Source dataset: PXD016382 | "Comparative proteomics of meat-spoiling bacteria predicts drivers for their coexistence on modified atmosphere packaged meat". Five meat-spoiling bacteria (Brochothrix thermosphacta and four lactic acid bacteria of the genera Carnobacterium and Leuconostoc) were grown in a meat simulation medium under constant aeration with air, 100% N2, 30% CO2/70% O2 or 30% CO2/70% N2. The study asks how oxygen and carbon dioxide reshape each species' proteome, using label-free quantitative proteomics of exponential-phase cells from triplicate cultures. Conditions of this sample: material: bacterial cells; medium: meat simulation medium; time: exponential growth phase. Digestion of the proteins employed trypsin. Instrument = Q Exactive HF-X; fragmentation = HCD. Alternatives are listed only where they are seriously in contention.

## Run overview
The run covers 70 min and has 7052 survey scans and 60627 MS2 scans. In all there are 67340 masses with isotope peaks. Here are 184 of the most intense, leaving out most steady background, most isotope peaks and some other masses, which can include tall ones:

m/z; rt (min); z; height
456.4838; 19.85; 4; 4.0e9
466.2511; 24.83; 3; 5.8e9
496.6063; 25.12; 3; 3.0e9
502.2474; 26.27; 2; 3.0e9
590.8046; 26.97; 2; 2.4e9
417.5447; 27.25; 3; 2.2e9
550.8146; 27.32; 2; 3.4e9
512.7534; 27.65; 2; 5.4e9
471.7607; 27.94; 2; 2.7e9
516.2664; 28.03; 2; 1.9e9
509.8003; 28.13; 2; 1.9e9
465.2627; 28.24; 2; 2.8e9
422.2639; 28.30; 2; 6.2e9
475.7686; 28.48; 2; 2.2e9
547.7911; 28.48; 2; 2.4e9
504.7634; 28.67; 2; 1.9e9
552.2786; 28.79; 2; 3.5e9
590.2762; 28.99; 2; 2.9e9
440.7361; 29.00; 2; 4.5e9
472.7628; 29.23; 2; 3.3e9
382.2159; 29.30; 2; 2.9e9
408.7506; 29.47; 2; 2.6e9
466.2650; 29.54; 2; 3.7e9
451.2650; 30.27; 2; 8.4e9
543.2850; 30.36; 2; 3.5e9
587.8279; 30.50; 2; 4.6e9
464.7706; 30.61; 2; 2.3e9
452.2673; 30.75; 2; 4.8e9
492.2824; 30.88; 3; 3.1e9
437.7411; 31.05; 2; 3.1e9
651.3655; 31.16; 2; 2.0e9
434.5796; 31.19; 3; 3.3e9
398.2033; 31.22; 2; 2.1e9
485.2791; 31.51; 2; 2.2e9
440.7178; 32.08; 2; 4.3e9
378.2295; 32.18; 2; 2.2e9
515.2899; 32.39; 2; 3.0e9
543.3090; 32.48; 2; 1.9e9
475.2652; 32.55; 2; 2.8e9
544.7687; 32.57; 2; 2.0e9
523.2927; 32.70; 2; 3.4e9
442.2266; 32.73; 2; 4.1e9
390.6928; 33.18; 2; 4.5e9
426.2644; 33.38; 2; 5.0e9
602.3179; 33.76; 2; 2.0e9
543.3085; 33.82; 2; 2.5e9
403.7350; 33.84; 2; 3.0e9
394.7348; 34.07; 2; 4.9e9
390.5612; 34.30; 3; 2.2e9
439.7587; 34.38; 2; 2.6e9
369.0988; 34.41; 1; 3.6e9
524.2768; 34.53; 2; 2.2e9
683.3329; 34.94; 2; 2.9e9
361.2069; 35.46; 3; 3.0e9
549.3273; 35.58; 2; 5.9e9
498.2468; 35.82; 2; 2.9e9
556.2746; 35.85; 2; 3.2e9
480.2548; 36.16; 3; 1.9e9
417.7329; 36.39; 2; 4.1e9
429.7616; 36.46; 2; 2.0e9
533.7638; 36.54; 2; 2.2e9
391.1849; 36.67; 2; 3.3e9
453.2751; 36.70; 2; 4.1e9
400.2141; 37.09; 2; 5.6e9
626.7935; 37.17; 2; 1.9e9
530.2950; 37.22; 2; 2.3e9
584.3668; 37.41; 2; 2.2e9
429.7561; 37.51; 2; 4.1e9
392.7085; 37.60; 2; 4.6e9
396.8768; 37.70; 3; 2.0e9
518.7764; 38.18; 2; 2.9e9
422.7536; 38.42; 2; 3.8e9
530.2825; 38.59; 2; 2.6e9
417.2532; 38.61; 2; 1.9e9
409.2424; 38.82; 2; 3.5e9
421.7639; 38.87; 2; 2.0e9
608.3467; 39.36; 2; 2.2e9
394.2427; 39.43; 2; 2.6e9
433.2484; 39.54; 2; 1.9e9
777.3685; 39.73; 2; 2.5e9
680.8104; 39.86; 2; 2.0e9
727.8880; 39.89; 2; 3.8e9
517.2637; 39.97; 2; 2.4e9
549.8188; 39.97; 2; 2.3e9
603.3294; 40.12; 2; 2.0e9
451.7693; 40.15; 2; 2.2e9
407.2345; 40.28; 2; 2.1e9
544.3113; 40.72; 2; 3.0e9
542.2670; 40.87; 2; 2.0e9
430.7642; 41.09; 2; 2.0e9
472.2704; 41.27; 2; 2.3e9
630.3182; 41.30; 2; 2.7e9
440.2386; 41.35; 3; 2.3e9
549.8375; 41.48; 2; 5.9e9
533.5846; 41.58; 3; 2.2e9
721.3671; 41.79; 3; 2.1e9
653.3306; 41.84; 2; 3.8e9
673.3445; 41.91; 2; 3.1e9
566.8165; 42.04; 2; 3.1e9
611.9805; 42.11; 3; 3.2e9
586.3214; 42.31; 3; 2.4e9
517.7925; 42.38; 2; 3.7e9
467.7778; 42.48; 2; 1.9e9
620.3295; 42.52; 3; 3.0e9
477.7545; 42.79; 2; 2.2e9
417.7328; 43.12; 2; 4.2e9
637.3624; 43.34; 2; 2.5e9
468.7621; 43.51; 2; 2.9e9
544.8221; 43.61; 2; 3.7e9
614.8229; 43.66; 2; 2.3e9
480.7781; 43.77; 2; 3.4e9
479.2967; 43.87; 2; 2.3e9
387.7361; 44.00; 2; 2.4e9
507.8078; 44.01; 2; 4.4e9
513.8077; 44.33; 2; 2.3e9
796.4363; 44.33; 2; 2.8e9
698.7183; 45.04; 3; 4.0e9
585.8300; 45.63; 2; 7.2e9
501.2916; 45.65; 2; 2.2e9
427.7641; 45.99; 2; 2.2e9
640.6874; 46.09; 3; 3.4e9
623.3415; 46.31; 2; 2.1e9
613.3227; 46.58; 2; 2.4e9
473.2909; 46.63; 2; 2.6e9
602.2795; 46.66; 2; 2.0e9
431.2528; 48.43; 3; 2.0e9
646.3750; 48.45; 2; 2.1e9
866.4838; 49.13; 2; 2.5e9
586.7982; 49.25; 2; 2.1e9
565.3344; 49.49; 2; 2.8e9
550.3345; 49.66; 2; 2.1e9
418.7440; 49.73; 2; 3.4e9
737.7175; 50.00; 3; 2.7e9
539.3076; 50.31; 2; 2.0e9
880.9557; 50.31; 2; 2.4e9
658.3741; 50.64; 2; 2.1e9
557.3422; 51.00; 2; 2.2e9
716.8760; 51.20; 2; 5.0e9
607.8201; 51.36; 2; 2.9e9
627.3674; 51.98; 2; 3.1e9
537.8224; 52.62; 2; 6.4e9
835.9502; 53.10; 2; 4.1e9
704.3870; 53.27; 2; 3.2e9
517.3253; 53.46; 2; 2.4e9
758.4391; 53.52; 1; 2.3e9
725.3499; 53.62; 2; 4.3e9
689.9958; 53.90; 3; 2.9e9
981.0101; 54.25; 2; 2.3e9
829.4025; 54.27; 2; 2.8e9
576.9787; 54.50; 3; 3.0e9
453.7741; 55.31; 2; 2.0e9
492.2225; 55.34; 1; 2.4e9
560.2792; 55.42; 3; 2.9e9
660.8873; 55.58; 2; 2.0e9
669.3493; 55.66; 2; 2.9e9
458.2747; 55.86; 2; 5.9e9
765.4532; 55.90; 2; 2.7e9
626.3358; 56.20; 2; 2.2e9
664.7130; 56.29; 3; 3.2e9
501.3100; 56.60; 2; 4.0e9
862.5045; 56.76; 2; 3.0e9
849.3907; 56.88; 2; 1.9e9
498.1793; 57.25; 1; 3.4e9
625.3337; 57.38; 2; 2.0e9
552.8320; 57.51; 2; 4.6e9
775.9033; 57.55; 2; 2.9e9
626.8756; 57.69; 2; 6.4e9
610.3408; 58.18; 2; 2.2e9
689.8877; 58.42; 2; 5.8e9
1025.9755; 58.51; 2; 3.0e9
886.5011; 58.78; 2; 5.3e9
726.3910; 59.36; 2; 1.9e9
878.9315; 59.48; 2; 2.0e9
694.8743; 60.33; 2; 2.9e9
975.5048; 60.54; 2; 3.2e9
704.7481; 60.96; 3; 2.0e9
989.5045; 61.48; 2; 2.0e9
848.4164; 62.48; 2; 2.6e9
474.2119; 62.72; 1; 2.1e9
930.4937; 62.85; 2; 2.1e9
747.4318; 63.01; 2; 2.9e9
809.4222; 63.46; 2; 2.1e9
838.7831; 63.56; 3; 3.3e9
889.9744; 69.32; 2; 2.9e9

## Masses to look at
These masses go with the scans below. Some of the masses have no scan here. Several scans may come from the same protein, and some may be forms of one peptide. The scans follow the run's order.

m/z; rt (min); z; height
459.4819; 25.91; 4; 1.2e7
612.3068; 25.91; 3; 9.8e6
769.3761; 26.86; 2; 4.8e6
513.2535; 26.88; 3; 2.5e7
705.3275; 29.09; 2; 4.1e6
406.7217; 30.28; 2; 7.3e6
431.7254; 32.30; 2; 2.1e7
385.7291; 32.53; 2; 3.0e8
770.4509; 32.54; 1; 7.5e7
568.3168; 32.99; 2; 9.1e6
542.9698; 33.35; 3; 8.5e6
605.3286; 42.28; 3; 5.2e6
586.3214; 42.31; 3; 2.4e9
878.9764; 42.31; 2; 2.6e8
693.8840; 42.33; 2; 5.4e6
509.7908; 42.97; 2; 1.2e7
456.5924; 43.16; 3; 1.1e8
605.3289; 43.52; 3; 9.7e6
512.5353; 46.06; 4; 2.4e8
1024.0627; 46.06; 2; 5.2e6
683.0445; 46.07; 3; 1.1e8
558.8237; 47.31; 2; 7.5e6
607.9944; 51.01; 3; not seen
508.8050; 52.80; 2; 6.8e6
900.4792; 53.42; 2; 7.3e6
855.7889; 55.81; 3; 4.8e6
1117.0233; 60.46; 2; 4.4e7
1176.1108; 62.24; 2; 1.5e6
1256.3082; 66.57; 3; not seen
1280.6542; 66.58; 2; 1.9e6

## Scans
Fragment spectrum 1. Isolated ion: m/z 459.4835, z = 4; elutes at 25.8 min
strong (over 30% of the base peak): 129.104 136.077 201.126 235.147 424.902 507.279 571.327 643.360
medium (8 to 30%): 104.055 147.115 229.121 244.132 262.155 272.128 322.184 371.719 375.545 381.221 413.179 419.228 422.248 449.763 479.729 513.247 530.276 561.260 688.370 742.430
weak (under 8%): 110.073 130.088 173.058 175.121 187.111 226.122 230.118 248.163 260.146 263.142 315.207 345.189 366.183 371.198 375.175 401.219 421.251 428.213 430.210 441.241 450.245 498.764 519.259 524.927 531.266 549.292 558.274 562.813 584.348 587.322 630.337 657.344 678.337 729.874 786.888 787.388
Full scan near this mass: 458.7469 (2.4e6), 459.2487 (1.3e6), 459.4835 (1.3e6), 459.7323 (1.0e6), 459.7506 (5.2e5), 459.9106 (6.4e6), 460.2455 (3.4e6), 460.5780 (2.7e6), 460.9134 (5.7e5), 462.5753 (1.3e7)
Candidate peptides:
#1 YVDGSGHVVDKETTAEK: probable, 90%
From: PASTA domain-containing protein (KII88_03800, A0AB35FYF2)
What each peak is: 129.104: y1-H2O; 136.077: immonium Y; 235.147: a2; 147.115: y1; 524.927: y15+++; 130.088: y1-NH3; 263.142: b2; 549.292: y5; 787.388: y15++ iso1; 110.073: immonium H; 786.888: y15++; 678.337: y6; 657.344: y12++

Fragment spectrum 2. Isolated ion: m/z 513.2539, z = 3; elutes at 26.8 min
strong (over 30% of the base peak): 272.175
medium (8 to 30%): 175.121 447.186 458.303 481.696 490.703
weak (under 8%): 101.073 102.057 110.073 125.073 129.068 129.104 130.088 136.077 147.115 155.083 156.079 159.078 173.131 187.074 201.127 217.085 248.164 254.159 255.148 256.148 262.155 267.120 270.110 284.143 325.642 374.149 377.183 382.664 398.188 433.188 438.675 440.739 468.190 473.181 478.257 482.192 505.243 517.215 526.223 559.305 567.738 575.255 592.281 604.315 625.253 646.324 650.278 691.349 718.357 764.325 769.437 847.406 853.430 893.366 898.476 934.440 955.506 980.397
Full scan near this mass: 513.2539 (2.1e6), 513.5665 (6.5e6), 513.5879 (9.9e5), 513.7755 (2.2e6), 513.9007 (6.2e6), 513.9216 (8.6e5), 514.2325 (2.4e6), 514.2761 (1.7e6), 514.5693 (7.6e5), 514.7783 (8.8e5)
Candidate peptides:
#1 KYDGQVENVQDSR: secure, 99%
From: PASTA domain-containing protein (KII88_03800, A0AB35FYF2)
What each peak is: 175.121: y1; 505.243: y4; 262.155: y2; 102.057: immonium E; 592.281: b5; 718.357: y6; 377.183: y3; 691.349: b6; 604.315: y5; 136.077: immonium Y; 101.073: immonium Q; 575.255: b5-NH3; 934.440: b8; 847.406: y7

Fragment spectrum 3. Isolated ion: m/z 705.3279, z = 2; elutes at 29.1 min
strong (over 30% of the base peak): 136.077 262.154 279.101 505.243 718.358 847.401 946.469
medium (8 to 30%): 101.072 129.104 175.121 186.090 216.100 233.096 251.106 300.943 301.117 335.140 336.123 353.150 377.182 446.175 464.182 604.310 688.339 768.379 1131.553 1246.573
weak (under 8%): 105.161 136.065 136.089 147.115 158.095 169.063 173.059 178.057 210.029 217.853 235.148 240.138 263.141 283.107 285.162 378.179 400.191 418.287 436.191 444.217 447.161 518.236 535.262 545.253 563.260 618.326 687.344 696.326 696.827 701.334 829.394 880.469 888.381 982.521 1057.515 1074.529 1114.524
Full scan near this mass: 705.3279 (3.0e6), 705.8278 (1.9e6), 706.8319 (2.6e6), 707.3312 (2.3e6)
Against scan 2, this peptide measures about 128.10 Da lighter. Recurring here: scan 2's y1, y2, y3, y4, y5, y6 and y7. Moved by the same mass: that scan's b5 to 464.182 (b4 here).
Candidate peptides:
#1 YDGQVENVQDSR: secure, 99%
From: PASTA domain-containing protein (KII88_03800, A0AB35FYF2)
What each peak is: 847.401: y7; 946.469: y8; 136.077: immonium Y; 718.358: y6; 262.154: y2; 279.101: b2; 505.243: y4; 1131.553: y10; 464.182: b4; 186.090: GQ internal; 251.106: a2; 604.310: y5; 377.182: y3; 301.117: DGQ internal; 446.175: b4-H2O; 1246.573: y11; 336.123: b3; 101.072: immonium Q; 175.121: y1; 436.191: a4; 829.394: y7-H2O; 1114.524: y10-NH3; 696.827: parent-H2O++ iso1; 1074.529: y9; 447.161: b4-NH3; 696.326: parent-H2O++; 158.095: y1-NH3; 701.334: y6-NH3; 173.059: DG internal; 888.381: b8-NH3

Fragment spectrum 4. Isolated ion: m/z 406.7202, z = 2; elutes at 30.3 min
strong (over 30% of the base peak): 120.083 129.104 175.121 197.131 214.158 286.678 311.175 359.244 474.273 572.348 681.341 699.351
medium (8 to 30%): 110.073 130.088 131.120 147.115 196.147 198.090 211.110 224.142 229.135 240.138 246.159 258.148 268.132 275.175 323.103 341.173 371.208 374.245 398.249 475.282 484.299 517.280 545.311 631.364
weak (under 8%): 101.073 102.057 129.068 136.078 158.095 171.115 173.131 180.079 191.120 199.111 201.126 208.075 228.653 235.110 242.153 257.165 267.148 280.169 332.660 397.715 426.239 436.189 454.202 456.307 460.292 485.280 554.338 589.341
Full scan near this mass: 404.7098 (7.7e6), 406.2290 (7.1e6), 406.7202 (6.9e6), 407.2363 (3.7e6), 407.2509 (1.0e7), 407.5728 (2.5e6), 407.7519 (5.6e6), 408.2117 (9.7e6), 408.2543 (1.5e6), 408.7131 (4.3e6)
Candidate peptides:
#1 LN[-17.0265]GADIAR: favoured, 75%
From: Small ribosomal subunit protein uS3 (rpsC, A0AB35G0I9), if the peptide is right
What each peak is: 474.273: y4; 699.351: y7; 359.244: y3; 681.341: y7-H2O; 175.121: y1; 246.159: y2; 211.110: b2; 268.132: b3; 545.311: y5; 240.138: a3; 341.173: y7-H2O++; 229.135: y2-NH3; 158.095: y1-NH3; 397.715: parent-H2O++; 454.202: b5; 436.189: b5-H2O

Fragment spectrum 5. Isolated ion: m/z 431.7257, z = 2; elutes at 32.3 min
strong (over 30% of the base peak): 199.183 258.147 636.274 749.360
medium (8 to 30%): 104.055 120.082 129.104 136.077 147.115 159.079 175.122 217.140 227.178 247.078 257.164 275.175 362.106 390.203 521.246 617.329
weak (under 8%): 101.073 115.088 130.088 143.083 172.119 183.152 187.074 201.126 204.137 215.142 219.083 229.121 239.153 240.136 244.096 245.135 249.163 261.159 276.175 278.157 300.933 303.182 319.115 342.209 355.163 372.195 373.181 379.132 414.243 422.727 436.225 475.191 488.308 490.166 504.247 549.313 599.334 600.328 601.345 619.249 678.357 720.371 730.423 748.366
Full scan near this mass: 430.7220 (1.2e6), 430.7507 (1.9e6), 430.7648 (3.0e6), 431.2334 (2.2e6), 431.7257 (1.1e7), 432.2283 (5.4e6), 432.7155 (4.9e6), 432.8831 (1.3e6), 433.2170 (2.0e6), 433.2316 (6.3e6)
Candidate peptides:
#1 IIDMDQK: secure, 99%
From: PASTA domain-containing protein (KII88_03800, A0AB35FYF2)
What each peak is: 199.183: a2; 636.274: y5; 749.360: y6; 258.147: y2-NH3; 275.175: y2; 129.104: y1-H2O; 521.246: y4; 227.178: b2; 257.164: y2-H2O; 247.078: DM internal; 390.203: y3; 147.115: y1; 104.055: immonium M; 362.106: DMD internal; 219.083: DM-CO internal; 130.088: y1-NH3; 244.096: DQ internal; 101.073: immonium Q; 619.249: y5-NH3; 229.121: ID internal; 372.195: y3-H2O; 201.126: ID-CO internal; 342.209: b3; 475.191: IDMD internal; 490.166: DMDQ internal; 373.181: y3-NH3

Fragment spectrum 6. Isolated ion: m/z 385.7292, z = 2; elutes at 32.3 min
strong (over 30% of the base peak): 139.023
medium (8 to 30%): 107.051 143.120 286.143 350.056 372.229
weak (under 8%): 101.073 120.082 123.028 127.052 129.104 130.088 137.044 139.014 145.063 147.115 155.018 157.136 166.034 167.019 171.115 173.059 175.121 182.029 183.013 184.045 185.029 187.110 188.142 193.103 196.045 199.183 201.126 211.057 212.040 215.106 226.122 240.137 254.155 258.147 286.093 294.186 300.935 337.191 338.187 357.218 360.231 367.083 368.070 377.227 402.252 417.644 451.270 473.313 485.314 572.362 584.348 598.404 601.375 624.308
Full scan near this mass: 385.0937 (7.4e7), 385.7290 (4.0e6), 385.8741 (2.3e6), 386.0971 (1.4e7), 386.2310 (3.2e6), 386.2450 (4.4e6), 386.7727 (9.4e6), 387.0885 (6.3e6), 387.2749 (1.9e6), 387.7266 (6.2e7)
Candidate peptides:
#1 GDILPQK: probable, 95%
From: Small ribosomal subunit protein uS3 (rpsC, A0AB35G0I9)
What each peak is: 286.143: b3; 372.229: y3; 485.314: y4; 129.104: y1-H2O; 147.115: y1; 258.147: a3; 173.059: b2; 145.063: a2; 101.073: immonium Q; 357.218: y6++; 130.088: y1-NH3; 598.404: y5

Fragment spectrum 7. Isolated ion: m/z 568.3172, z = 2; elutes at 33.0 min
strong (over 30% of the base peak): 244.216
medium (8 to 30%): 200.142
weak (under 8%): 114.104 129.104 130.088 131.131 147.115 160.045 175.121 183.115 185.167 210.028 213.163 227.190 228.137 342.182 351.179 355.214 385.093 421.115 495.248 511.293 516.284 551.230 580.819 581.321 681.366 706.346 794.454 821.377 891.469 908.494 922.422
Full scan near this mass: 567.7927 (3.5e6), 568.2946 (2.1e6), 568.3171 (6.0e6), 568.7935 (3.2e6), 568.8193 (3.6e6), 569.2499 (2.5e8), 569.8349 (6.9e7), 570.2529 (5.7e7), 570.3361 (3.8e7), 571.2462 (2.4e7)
Candidate peptides:
#1 NLNIDQYKK: secure, 99%
From: PASTA domain-containing protein (KII88_03800, A0AB35FYF2)
What each peak is: 200.142: a2; 908.494: y7; 228.137: b2; 129.104: y1-H2O; 681.366: y5; 147.115: y1; 794.454: y6; 342.182: b3; 891.469: y7-NH3; 511.293: y8++; 130.088: y1-NH3

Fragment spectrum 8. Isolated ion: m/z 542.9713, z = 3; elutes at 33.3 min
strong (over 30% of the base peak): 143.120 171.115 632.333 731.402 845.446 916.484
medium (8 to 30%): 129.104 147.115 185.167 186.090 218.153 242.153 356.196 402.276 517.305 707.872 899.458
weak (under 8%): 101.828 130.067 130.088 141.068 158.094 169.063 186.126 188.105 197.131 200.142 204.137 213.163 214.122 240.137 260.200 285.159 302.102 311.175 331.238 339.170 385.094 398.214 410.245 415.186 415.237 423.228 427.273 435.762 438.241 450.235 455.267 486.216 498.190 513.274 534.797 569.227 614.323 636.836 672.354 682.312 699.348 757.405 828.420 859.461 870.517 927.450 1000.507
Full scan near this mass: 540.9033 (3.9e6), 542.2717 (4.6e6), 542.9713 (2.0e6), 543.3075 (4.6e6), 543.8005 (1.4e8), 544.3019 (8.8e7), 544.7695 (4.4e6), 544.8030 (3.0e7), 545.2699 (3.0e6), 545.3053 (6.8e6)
Candidate peptides:
#1 IVAATQRPNFNPNGK: probable, 90%
From: PASTA domain-containing protein (KII88_03800, A0AB35FYF2)
What each peak is: 707.872: y13++; 185.167: a2; 129.104: y1-H2O; 147.115: y1; 213.163: b2; 186.126: y2-H2O; 130.088: y1-NH3; 415.237: y4; 672.354: y12++; 757.405: y14++; 204.137: y2; 636.836: y11++

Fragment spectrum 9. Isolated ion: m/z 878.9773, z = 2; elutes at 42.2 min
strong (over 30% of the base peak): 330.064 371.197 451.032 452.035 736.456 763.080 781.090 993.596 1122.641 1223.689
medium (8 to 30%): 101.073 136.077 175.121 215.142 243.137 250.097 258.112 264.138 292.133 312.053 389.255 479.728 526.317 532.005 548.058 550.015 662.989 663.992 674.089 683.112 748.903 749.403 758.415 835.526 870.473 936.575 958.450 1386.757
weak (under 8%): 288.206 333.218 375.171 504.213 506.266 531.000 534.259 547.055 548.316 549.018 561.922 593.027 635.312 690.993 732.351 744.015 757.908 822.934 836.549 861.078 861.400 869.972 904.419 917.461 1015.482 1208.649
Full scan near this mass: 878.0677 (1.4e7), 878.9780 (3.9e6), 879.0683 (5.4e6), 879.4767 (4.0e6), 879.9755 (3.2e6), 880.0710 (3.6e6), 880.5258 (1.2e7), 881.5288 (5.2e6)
Candidate peptides:
#1 IEQYTEGTVPLHTLR: secure, 99%
From: Small ribosomal subunit protein uS3 (rpsC, A0AB35G0I9)
What each peak is: 736.456: y6; 993.596: y9; 371.197: b3; 1223.689: y11; 1122.641: y10; 243.137: b2; 101.073: immonium Q; 749.403: y13-NH3++; 1386.757: y12; 835.526: y7; 389.255: y3; 215.142: a2; 175.121: y1; 936.575: y8; 526.317: y4; 136.077: immonium Y; 748.903: y13-H2O++; 258.112: EQ internal; 870.473: parent-H2O++ iso1; 758.415: y13++ iso1; 264.138: QY-CO internal; 292.133: QY internal; 534.259: b4; 869.972: parent-H2O++; 904.419: b8-H2O; 757.908: y13++; 288.206: y2; 506.266: a4; 635.312: b5
Likely co-fragmented peptide: NKGTDQEEIYVGTDEPEGEGWQR (3+), giving 732.351: y6; 861.400: y7; 958.450: y8; 1015.482: b9

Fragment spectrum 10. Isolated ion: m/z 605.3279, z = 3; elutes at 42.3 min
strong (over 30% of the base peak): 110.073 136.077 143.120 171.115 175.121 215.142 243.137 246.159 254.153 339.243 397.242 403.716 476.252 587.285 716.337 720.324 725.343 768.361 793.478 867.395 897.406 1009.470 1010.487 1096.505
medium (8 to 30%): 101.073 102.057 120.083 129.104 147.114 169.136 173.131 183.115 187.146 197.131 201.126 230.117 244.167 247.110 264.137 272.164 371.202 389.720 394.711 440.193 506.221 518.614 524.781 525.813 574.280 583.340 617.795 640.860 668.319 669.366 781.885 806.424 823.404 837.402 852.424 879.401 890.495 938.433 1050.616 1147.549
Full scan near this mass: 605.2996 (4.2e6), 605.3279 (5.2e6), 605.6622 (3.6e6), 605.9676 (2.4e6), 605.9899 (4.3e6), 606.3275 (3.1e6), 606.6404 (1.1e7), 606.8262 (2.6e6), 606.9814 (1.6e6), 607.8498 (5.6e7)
Candidate peptides:
#1 IEQYTEGTVPLH[+57.0215]TLR: uncertain, 40%
From: Small ribosomal subunit protein uS3 (rpsC, A0AB35G0I9), if the peptide is right
What each peak is: 793.478: y6; 215.142: a2; 110.073: immonium H; 243.137: b2; 136.077: immonium Y; 397.242: y6++; 175.121: y1; 101.073: immonium Q; 1050.616: y9; 525.813: y9++; 102.057: immonium E; 583.340: y4; 640.860: y11++

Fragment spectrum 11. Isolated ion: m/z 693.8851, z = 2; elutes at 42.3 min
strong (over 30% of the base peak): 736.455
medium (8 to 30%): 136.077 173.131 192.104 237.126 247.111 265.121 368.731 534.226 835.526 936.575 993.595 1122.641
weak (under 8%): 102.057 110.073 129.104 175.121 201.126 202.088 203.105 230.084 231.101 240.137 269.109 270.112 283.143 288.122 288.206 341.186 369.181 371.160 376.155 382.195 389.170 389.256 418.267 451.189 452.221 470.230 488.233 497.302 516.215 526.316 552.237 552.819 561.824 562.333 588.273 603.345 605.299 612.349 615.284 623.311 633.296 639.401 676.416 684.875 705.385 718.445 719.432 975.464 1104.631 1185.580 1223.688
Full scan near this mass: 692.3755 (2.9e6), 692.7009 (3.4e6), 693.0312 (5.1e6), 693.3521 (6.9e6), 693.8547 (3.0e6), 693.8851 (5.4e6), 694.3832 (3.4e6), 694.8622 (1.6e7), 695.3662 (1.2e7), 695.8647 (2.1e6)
Compared with scan 9, this peptide measures about 370.18 Da lighter. The two peak together, so the shorter may have broken off the longer in the ion source. The peaks in common include scan 9's y3, y4, y6, y7, y8, y9, y10 and y11. Moved by the same mass: that scan's b5 to 265.121 (b2 here).
Candidate peptides:
#1 YTEGTVPLHTLR: secure, 99%
From: Small ribosomal subunit protein uS3 (rpsC, A0AB35G0I9)
What each peak is: 736.455: y6; 237.126: a2; 136.077: immonium Y; 993.595: y9; 1122.641: y10; 247.111: b2-H2O; 265.121: b2; 835.526: y7; 173.131: TV-CO internal; 534.226: b5-H2O; 368.731: y6++; 936.575: y8; 376.155: b3-H2O; 633.296: b6-H2O; 526.316: y4; 288.122: TEG internal; 561.824: y10++; 270.112: TEG-H2O internal; 684.875: parent-H2O++; 612.349: y11++; 389.256: y3; 201.126: TV internal; 175.121: y1; 552.819: y10-H2O++; 497.302: y9++; 231.101: TE internal; 1223.688: y11; 1104.631: y10-H2O; 552.237: b5; 719.432: y6-NH3; 639.401: y5; 288.206: y2; 418.267: y7++; 389.170: TEGT internal; 110.073: immonium H; 102.057: immonium E; 603.345: y11-H2O++; 203.105: TE-CO internal; 451.189: b4; 718.445: y6-H2O

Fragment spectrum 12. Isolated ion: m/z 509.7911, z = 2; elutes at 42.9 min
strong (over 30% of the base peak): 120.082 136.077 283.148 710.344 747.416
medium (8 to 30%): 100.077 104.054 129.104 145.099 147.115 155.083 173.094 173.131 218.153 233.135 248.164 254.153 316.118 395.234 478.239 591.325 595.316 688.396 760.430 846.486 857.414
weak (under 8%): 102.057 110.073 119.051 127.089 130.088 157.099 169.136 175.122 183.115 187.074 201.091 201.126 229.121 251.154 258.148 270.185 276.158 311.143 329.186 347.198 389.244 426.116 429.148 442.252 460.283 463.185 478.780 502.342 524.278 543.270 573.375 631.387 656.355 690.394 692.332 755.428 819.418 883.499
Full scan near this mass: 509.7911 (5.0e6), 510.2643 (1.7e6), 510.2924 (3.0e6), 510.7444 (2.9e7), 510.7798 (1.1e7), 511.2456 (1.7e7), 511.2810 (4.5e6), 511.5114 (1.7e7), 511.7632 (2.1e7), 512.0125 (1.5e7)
Candidate peptides:
#1 ATVGVLMEAK: secure, 99%
From: PASTA domain-containing protein (KII88_03800, A0AB35FYF2)
What each peak is: 747.416: y7; 173.094: b2; 846.486: y8; 591.325: y5; 145.099: a2; 129.104: y1-H2O; 147.115: y1; 478.239: y4; 155.083: b2-H2O; 254.153: b3-H2O; 104.054: immonium M; 218.153: y2; 329.186: b4; 201.126: y2-NH3; 690.394: y6; 130.088: y1-NH3; 347.198: y3; 258.148: TVG internal; 270.185: GVL internal; 102.057: immonium E
Likely co-fragmented peptide: YFDAEFTK (2+), giving 248.164: y2; 311.143: b2; 395.234: y3; 524.278: y4; 595.316: y5; 710.344: y6; 857.414: y7

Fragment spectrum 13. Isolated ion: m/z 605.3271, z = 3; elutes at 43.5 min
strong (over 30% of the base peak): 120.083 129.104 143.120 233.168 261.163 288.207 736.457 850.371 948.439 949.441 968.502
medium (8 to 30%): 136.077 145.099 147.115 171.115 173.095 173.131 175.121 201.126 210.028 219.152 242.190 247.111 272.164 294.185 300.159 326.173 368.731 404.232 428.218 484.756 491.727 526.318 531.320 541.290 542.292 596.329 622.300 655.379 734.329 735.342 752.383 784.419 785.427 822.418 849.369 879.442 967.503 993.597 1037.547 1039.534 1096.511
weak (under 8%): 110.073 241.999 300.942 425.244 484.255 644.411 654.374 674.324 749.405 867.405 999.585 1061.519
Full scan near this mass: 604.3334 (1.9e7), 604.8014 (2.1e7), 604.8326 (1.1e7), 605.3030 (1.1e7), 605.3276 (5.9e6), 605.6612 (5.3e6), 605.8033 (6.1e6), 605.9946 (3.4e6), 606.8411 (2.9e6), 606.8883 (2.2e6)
Relative to scan 9, this peptide measures about 57.02 Da heavier. Shared peaks include that scan's y1, y2, y4, y6 and y9. Shifted by that mass: that scan's b2 to 300.159, b3 to 428.218.
Candidate peptides:
#1 [+57.0215]-IEQYTEGTVPLHTLR: probable, 90%
From: Small ribosomal subunit protein uS3 (rpsC, A0AB35G0I9)
What each peak is: 143.120: a1; 736.457: y6; 288.207: y2; 272.164: a2; 175.121: y1; 368.731: y6++; 300.159: b2; 136.077: immonium Y; 428.218: b3; 526.318: y4; 171.115: b1; 993.597: y9; 674.324: b5-H2O; 110.073: immonium H; 749.405: y13-NH3++

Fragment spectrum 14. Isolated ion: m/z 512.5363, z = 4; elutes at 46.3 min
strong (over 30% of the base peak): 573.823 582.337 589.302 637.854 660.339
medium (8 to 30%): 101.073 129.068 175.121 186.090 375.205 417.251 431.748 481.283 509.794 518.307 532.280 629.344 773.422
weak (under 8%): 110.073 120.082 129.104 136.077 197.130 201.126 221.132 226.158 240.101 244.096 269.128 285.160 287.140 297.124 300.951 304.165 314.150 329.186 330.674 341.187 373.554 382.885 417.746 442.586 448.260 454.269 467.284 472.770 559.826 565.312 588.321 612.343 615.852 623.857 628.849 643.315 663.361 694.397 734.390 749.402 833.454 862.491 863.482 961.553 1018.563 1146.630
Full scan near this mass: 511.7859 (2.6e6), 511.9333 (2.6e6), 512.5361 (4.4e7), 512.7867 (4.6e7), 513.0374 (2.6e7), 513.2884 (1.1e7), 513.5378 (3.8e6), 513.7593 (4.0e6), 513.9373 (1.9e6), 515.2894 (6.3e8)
Candidate peptides:
#1 KPDLSAHLVGQQIAGDLER: secure, 99%
From: Small ribosomal subunit protein uS3 (rpsC, A0AB35G0I9)
What each peak is: 660.339: y6; 589.302: y5; 637.854: b12++; 573.823: b11++; 417.251: y3; 481.283: b9++; 431.748: b8++; 509.794: b10++; 101.073: immonium Q; 175.121: y1; 375.205: b7++; 629.344: b12-NH3++; 773.422: y7; 186.090: GQ internal; 129.068: AG internal; 532.280: y4; 749.402: b7; 304.165: y2; 1146.630: b11; 961.553: b9; 226.158: b2; 862.491: b8; 110.073: immonium H; 244.096: AGD internal; 565.312: b11-NH3++; 628.849: b12-H2O++; 382.885: b11+++; 201.126: LS internal; 314.150: GQQ internal; 694.397: b13++; 863.482: b17-H2O++; 285.160: VGQ internal; 341.187: b3; 612.343: b6; 287.140: y2-NH3; 330.674: y6++; 472.770: b9-NH3++; 454.269: b4; 643.315: y6-NH3

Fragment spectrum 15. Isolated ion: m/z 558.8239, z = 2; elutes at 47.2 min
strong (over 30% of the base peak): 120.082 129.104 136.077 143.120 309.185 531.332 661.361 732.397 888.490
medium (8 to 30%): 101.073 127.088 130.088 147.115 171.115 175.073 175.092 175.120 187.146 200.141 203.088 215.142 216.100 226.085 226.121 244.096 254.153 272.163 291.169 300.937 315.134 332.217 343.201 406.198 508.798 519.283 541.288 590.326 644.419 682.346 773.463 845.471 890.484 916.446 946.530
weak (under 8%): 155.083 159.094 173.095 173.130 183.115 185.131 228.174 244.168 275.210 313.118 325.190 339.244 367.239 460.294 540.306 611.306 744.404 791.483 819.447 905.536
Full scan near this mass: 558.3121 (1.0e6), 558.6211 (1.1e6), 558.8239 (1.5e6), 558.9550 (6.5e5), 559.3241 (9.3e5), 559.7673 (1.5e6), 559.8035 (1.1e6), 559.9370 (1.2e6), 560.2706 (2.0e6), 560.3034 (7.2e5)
Candidate peptides:
#1 GITLAAAIDSGK: secure, 99%
From: PASTA domain-containing protein (KII88_03800, A0AB35FYF2)
What each peak is: 129.104: y1-H2O; 732.397: y8; 661.361: y7; 143.120: a2; 272.163: b3; 147.115: y1; 254.153: b3-H2O; 171.115: b2; 590.326: y6; 946.530: y10; 291.169: y3; 406.198: y4; 130.088: y1-NH3; 519.283: y5; 244.168: a3; 367.239: b4-H2O

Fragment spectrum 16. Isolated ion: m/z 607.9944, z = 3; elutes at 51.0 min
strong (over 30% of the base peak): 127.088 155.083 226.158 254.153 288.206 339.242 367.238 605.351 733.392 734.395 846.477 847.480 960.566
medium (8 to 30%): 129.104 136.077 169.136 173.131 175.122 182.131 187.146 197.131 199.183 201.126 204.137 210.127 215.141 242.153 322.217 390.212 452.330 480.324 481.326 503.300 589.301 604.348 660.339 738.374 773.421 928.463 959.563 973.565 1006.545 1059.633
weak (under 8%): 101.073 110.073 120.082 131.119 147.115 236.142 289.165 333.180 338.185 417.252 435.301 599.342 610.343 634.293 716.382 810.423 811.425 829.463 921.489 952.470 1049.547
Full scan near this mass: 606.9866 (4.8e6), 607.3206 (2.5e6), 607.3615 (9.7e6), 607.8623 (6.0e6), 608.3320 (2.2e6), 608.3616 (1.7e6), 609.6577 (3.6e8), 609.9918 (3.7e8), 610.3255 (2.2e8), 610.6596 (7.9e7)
Against scan 14, this peptide measures about 225.15 Da lighter. The peaks in common include that scan's y1, y3, y5, y6 and y7. Shifted by that mass: that scan's b11 to 921.489 (b9 here).
Candidate peptides:
#1 DLSAHLVGQQIAGDLER: favoured, 80%
From: Small ribosomal subunit protein uS3 (rpsC, A0AB35G0I9), if the peptide is right
What each peak is: 660.339: y6; 201.126: a2; 175.122: y1; 589.301: y5; 773.421: y7; 1049.547: b10; 921.489: b9; 110.073: immonium H; 101.073: immonium Q; 417.252: y3

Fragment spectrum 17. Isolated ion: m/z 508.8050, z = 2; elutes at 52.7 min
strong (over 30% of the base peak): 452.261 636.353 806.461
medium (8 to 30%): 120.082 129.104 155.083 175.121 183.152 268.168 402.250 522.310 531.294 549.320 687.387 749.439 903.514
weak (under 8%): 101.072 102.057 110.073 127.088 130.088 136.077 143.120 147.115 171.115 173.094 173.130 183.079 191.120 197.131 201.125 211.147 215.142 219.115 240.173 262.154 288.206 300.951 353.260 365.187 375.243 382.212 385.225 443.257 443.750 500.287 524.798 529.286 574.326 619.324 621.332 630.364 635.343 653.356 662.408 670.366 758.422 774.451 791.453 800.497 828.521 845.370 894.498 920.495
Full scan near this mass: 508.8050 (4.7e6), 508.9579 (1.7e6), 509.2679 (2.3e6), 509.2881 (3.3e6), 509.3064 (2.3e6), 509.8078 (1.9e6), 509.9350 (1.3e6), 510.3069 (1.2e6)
Candidate peptides:
#1 LPGINFISR: secure, 99%
From: PASTA domain-containing protein (KII88_03800, A0AB35FYF2)
What each peak is: 452.261: y8++; 806.461: y7; 636.353: y5; 120.082: immonium F; 155.083: PG internal; 903.514: y8; 268.168: b3; 175.121: y1; 183.152: a2; 749.439: y6; 522.310: y4; 375.243: y3; 211.147: b2; 262.154: y2; 143.120: GI-CO internal; 382.212: PGIN internal; 173.130: IS-CO internal; 201.125: IS internal; 240.173: a3; 443.750: y8-NH3++; 127.088: PG-CO internal; 443.257: y8-H2O++; 171.115: GI internal; 500.287: parent-NH3++; 529.286: PGINF internal; 619.324: y5-NH3

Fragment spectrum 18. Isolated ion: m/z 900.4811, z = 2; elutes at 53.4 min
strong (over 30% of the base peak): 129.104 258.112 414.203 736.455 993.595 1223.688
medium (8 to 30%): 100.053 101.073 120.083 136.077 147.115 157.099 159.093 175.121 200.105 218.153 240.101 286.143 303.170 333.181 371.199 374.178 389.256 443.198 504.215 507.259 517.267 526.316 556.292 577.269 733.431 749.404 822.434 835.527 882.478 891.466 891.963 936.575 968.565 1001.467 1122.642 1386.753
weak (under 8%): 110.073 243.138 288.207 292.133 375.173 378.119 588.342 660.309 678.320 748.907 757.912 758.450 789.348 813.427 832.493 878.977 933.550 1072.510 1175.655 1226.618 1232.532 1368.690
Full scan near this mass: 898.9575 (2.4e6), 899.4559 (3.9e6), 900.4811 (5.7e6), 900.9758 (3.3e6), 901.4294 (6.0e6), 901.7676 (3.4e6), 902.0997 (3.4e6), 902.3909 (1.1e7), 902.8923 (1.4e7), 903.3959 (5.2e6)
Relative to scan 9, the neutral mass is about 43.01 Da heavier. Shared peaks include scan 9's y6, y7, y8, y9, y10, y11, y12 and y13++. Shifted by that mass: that scan's b2 to 286.143, b3 to 414.203, b4 to 577.269, b5 to 678.320.
Candidate peptides:
#1 [+43.0058]-IEQYTEGTVPLHTLR: probable, 90%
From: Small ribosomal subunit protein uS3 (rpsC, A0AB35G0I9)
What each peak is: 736.455: y6; 1223.688: y11; 993.595: y9; 414.203: b3; 258.112: EQ internal; 129.104: a1; 1122.642: y10; 286.143: b2; 577.269: b4; 157.099: b1; 1386.753: y12; 835.527: y7; 389.256: y3; 526.316: y4; 136.077: immonium Y; 891.963: parent-NH3++; 240.101: EQ-H2O internal; 175.121: y1; 822.434: y14++; 891.466: parent-H2O++; 936.575: y8; 749.404: y13-NH3++; 101.073: immonium Q; 660.309: b5-H2O; 678.320: b5; 813.427: b14++; 748.907: y13-H2O++; 110.073: immonium H; 789.348: b6-H2O; 292.133: QY internal; 288.207: y2; 757.912: y13++

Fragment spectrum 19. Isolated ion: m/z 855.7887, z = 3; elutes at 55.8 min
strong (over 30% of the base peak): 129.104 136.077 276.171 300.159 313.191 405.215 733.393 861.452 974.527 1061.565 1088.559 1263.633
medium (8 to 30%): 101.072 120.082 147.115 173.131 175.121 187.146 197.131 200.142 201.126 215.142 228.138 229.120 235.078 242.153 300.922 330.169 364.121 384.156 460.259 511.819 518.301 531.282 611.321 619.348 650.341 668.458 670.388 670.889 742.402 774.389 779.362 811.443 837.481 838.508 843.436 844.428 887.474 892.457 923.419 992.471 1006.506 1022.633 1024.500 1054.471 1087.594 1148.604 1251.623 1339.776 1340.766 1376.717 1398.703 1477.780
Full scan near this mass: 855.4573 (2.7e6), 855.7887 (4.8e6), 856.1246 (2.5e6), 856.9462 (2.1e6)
Candidate peptides:
#1 TVKPGNDVYLTLDSSLQNTLETR picked at isotope +1: secure, 99%
From: PASTA domain-containing protein (KII88_03800, A0AB35FYF2)
What each peak is: 861.452: y7; 733.393: y6; 1263.633: y11; 1061.565: y9; 136.077: immonium Y; 276.171: y2; 405.215: y3; 1148.604: y10; 175.121: y1; 173.131: a2; 811.443: b8; 201.126: b2; 619.348: y5; 101.072: immonium Q; 229.120: LD internal; 215.142: LT internal; 844.428: y7-NH3; 242.153: b5++; 518.301: y4; 187.146: LT-CO internal; 330.169: TLD internal; 1087.594: b10; 1477.780: y13; 1376.717: y12; 843.436: y7-H2O; 197.131: LT-H2O internal; 384.156: PGND internal

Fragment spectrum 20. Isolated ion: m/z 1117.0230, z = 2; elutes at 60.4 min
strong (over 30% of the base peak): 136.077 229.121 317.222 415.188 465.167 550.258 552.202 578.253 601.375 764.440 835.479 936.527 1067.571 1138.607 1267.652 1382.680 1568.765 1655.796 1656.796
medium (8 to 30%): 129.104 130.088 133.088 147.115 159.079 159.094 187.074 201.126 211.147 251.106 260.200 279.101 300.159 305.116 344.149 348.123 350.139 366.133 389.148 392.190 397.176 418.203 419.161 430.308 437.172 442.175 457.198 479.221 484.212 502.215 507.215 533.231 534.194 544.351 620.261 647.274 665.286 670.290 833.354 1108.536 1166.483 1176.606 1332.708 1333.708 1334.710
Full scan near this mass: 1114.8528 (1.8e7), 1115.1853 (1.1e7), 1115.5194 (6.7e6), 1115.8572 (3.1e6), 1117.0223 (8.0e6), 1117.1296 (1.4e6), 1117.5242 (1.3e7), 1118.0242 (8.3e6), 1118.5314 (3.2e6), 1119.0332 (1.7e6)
Candidate peptides:
#1 ADIDYSWDEAMTAYGNLGIK: secure, 99%
From: Small ribosomal subunit protein uS3 (rpsC, A0AB35G0I9)
What each peak is: 936.527: y9; 601.375: y6; 415.188: b4; 764.440: y7; 1382.680: y13; 1067.571: y10; 1138.607: y11; 835.479: y8; 317.222: y3; 1656.796: y15 iso1; 1267.652: y12; 1568.765: y14; 1655.796: y15; 229.121: DI internal; 578.253: b5; 136.077: immonium Y; 550.258: a5; 187.074: b2; 344.149: DID internal; 147.115: y1; 430.308: y4; 665.286: b6; 251.106: YS internal; 300.159: b3; 279.101: DY internal; 544.351: y5; 159.094: immonium W; 647.274: b6-H2O; 366.133: DYS internal; 392.190: IDY internal; 833.354: b7-H2O; 389.148: SWD internal; 397.176: b4-H2O; 201.126: DI-CO internal; 130.088: y1-NH3; 348.123: DYS-H2O internal; 129.104: y1-H2O; 507.215: DIDY internal; 260.200: y2; 479.221: IDYS internal; 159.079: a2; 1166.483: b10

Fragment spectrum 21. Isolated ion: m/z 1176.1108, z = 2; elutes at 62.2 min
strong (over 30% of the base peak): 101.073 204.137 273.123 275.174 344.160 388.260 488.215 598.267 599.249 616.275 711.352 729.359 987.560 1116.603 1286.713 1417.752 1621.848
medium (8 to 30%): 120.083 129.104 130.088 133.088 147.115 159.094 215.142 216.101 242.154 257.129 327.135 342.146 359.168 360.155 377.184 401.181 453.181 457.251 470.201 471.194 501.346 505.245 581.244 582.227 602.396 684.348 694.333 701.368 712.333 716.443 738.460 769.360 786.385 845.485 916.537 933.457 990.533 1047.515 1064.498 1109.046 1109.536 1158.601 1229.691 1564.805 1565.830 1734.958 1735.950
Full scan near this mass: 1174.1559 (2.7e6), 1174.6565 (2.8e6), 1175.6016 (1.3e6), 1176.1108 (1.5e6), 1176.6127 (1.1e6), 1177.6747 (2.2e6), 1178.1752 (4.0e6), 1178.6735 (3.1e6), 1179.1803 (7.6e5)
Candidate peptides:
#1 SGQSQQIGFMGIEAAENTLLAGK picked at isotope +1: secure, 99%
From: PASTA domain-containing protein (KII88_03800, A0AB35FYF2)
What each peak is: 1621.848: y16; 1286.713: y13; 275.174: y3; 616.275: b6; 729.359: b7; 388.260: y4; 1116.603: y11; 1417.752: y14; 204.137: y2; 273.123: b3; 101.073: immonium Q; 987.560: y10; 599.249: b6-NH3; 488.215: b5; 344.160: QSQ internal; 598.267: b6-H2O; 711.352: b7-H2O; 712.333: b7-NH3; 147.115: y1; 716.443: y7; 216.101: QS internal; 129.104: y1-H2O; 120.083: immonium F; 360.155: b4; 845.485: y8; 470.201: b5-H2O; 1064.498: b10; 471.194: b5-NH3; 501.346: y5; 786.385: b8; 602.396: y6; 933.457: b9; 342.146: b4-H2O; 242.154: QI internal; 257.129: QQ internal; 1229.691: y12; 701.368: a7; 130.088: y1-NH3; 401.181: GQSQ internal; 215.142: TL internal; 769.360: b8-NH3

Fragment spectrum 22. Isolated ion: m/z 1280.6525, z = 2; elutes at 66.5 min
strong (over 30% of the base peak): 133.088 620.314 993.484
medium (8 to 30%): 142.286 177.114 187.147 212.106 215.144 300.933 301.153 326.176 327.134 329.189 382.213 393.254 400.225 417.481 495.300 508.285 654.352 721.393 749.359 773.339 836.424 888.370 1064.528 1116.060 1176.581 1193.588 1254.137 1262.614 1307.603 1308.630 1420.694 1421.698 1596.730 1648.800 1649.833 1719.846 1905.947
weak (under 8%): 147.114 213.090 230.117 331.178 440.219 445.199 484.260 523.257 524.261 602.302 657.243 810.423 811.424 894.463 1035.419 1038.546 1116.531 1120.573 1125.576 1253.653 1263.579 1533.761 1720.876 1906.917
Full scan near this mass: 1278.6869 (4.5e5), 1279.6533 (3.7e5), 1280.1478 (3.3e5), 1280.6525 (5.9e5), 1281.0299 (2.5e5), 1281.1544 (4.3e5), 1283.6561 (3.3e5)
Candidate peptides:
#1 TINPDLWAN[+0.9840]LLDQAPFEPGSTMK picked at isotope +1: probable, 90%
From: PASTA domain-containing protein (KII88_03800, A0AB35FYF2)
What each peak is: 620.314: y6; 993.484: y9; 1064.528: y10; 1648.800: y15; 1421.698: y13 iso1; 1307.603: y12; 654.352: b6; 326.176: PDL internal; 1420.694: y13; 1116.060: y20++; 1905.947: y17; 1719.846: y16; 327.134: NPD internal; 329.189: b3; 215.144: b2; 749.359: y7; 187.147: a2; 602.302: y6-H2O; 524.261: y5 iso1; 147.114: y1; 523.257: y5; 1533.761: y14; 440.219: INPD internal

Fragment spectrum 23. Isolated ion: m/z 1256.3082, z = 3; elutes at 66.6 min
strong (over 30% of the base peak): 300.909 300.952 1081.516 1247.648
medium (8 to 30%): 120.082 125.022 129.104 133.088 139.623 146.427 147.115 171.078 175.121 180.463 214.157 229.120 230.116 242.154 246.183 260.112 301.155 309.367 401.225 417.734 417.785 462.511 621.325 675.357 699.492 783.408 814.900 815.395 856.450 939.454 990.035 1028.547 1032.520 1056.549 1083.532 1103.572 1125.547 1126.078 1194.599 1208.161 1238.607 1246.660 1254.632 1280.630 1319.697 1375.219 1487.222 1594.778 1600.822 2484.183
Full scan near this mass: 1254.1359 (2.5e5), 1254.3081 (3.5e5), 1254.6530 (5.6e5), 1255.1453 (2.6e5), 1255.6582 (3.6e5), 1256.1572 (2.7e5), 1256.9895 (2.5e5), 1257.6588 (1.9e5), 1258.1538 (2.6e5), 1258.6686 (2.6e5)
Candidate peptides: none found

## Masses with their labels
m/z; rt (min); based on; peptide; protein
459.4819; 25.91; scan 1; YVDGSGHVVDKETTAEK; PASTA domain-containing protein (A0AB35FYF2)
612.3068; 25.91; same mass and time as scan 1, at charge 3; YVDGSGHVVDKETTAEK; PASTA domain-containing protein (A0AB35FYF2)
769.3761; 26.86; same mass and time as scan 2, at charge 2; KYDGQVENVQDSR; PASTA domain-containing protein (A0AB35FYF2)
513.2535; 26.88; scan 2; KYDGQVENVQDSR; PASTA domain-containing protein (A0AB35FYF2)
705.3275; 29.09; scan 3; YDGQVENVQDSR; PASTA domain-containing protein (A0AB35FYF2)
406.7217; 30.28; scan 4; LN[-17.0265]GADIAR (uncertain); rpsC, if the peptide is right
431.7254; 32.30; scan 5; IIDMDQK; PASTA domain-containing protein (A0AB35FYF2)
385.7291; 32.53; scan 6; GDILPQK; rpsC
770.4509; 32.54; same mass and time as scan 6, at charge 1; GDILPQK; rpsC
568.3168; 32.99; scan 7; NLNIDQYKK; PASTA domain-containing protein (A0AB35FYF2)
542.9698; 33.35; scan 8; IVAATQRPNFNPNGK; PASTA domain-containing protein (A0AB35FYF2)
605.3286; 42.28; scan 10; IEQYTEGTVPLH[+57.0215]TLR (only a guess); rpsC, if the peptide is right
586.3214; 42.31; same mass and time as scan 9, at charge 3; IEQYTEGTVPLHTLR; rpsC
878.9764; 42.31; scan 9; IEQYTEGTVPLHTLR; rpsC
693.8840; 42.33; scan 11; YTEGTVPLHTLR; rpsC
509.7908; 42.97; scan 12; ATVGVLMEAK; PASTA domain-containing protein (A0AB35FYF2)
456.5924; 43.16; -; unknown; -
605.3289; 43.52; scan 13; [+57.0215]-IEQYTEGTVPLHTLR; rpsC
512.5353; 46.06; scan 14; KPDLSAHLVGQQIAGDLER; rpsC
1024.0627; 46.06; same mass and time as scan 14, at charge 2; KPDLSAHLVGQQIAGDLER; rpsC
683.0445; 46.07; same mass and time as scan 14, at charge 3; KPDLSAHLVGQQIAGDLER; rpsC
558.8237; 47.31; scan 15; GITLAAAIDSGK; PASTA domain-containing protein (A0AB35FYF2)
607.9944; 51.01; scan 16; DLSAHLVGQQIAGDLER (uncertain); rpsC, if the peptide is right
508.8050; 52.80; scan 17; LPGINFISR; PASTA domain-containing protein (A0AB35FYF2)
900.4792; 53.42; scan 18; [+43.0058]-IEQYTEGTVPLHTLR; rpsC
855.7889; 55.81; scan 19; TVKPGNDVYLTLDSSLQNTLETR picked at isotope +1; PASTA domain-containing protein (A0AB35FYF2)
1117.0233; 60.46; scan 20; ADIDYSWDEAMTAYGNLGIK; rpsC
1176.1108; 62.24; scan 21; SGQSQQIGFMGIEAAENTLLAGK picked at isotope +1; PASTA domain-containing protein (A0AB35FYF2)
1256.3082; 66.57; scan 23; unknown; -
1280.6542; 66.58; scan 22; TINPDLWAN[+0.9840]LLDQAPFEPGSTMK picked at isotope +1; PASTA domain-containing protein (A0AB35FYF2)

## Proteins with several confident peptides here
- Scans 1, 2, 3, 5, 7, 8, 12, 15, 17, 19, 21 and 22: 12 peptides of PASTA domain-containing protein (KII88_03800, A0AB35FYF2). These scans cover residues 109-125, 129-135, 160-168, 174-182, 208-230, 235-270, 282-291 and 295-344 of its 726 residues.
- Scans 6, 9, 11, 13, 14, 18 and 20: 5 peptides of Small ribosomal subunit protein uS3 (rpsC, A0AB35G0I9). These scans cover residues 116-134, 173-207 and 213-219 of its 223 residues. Scans 4, 10 and 16 may belong here too.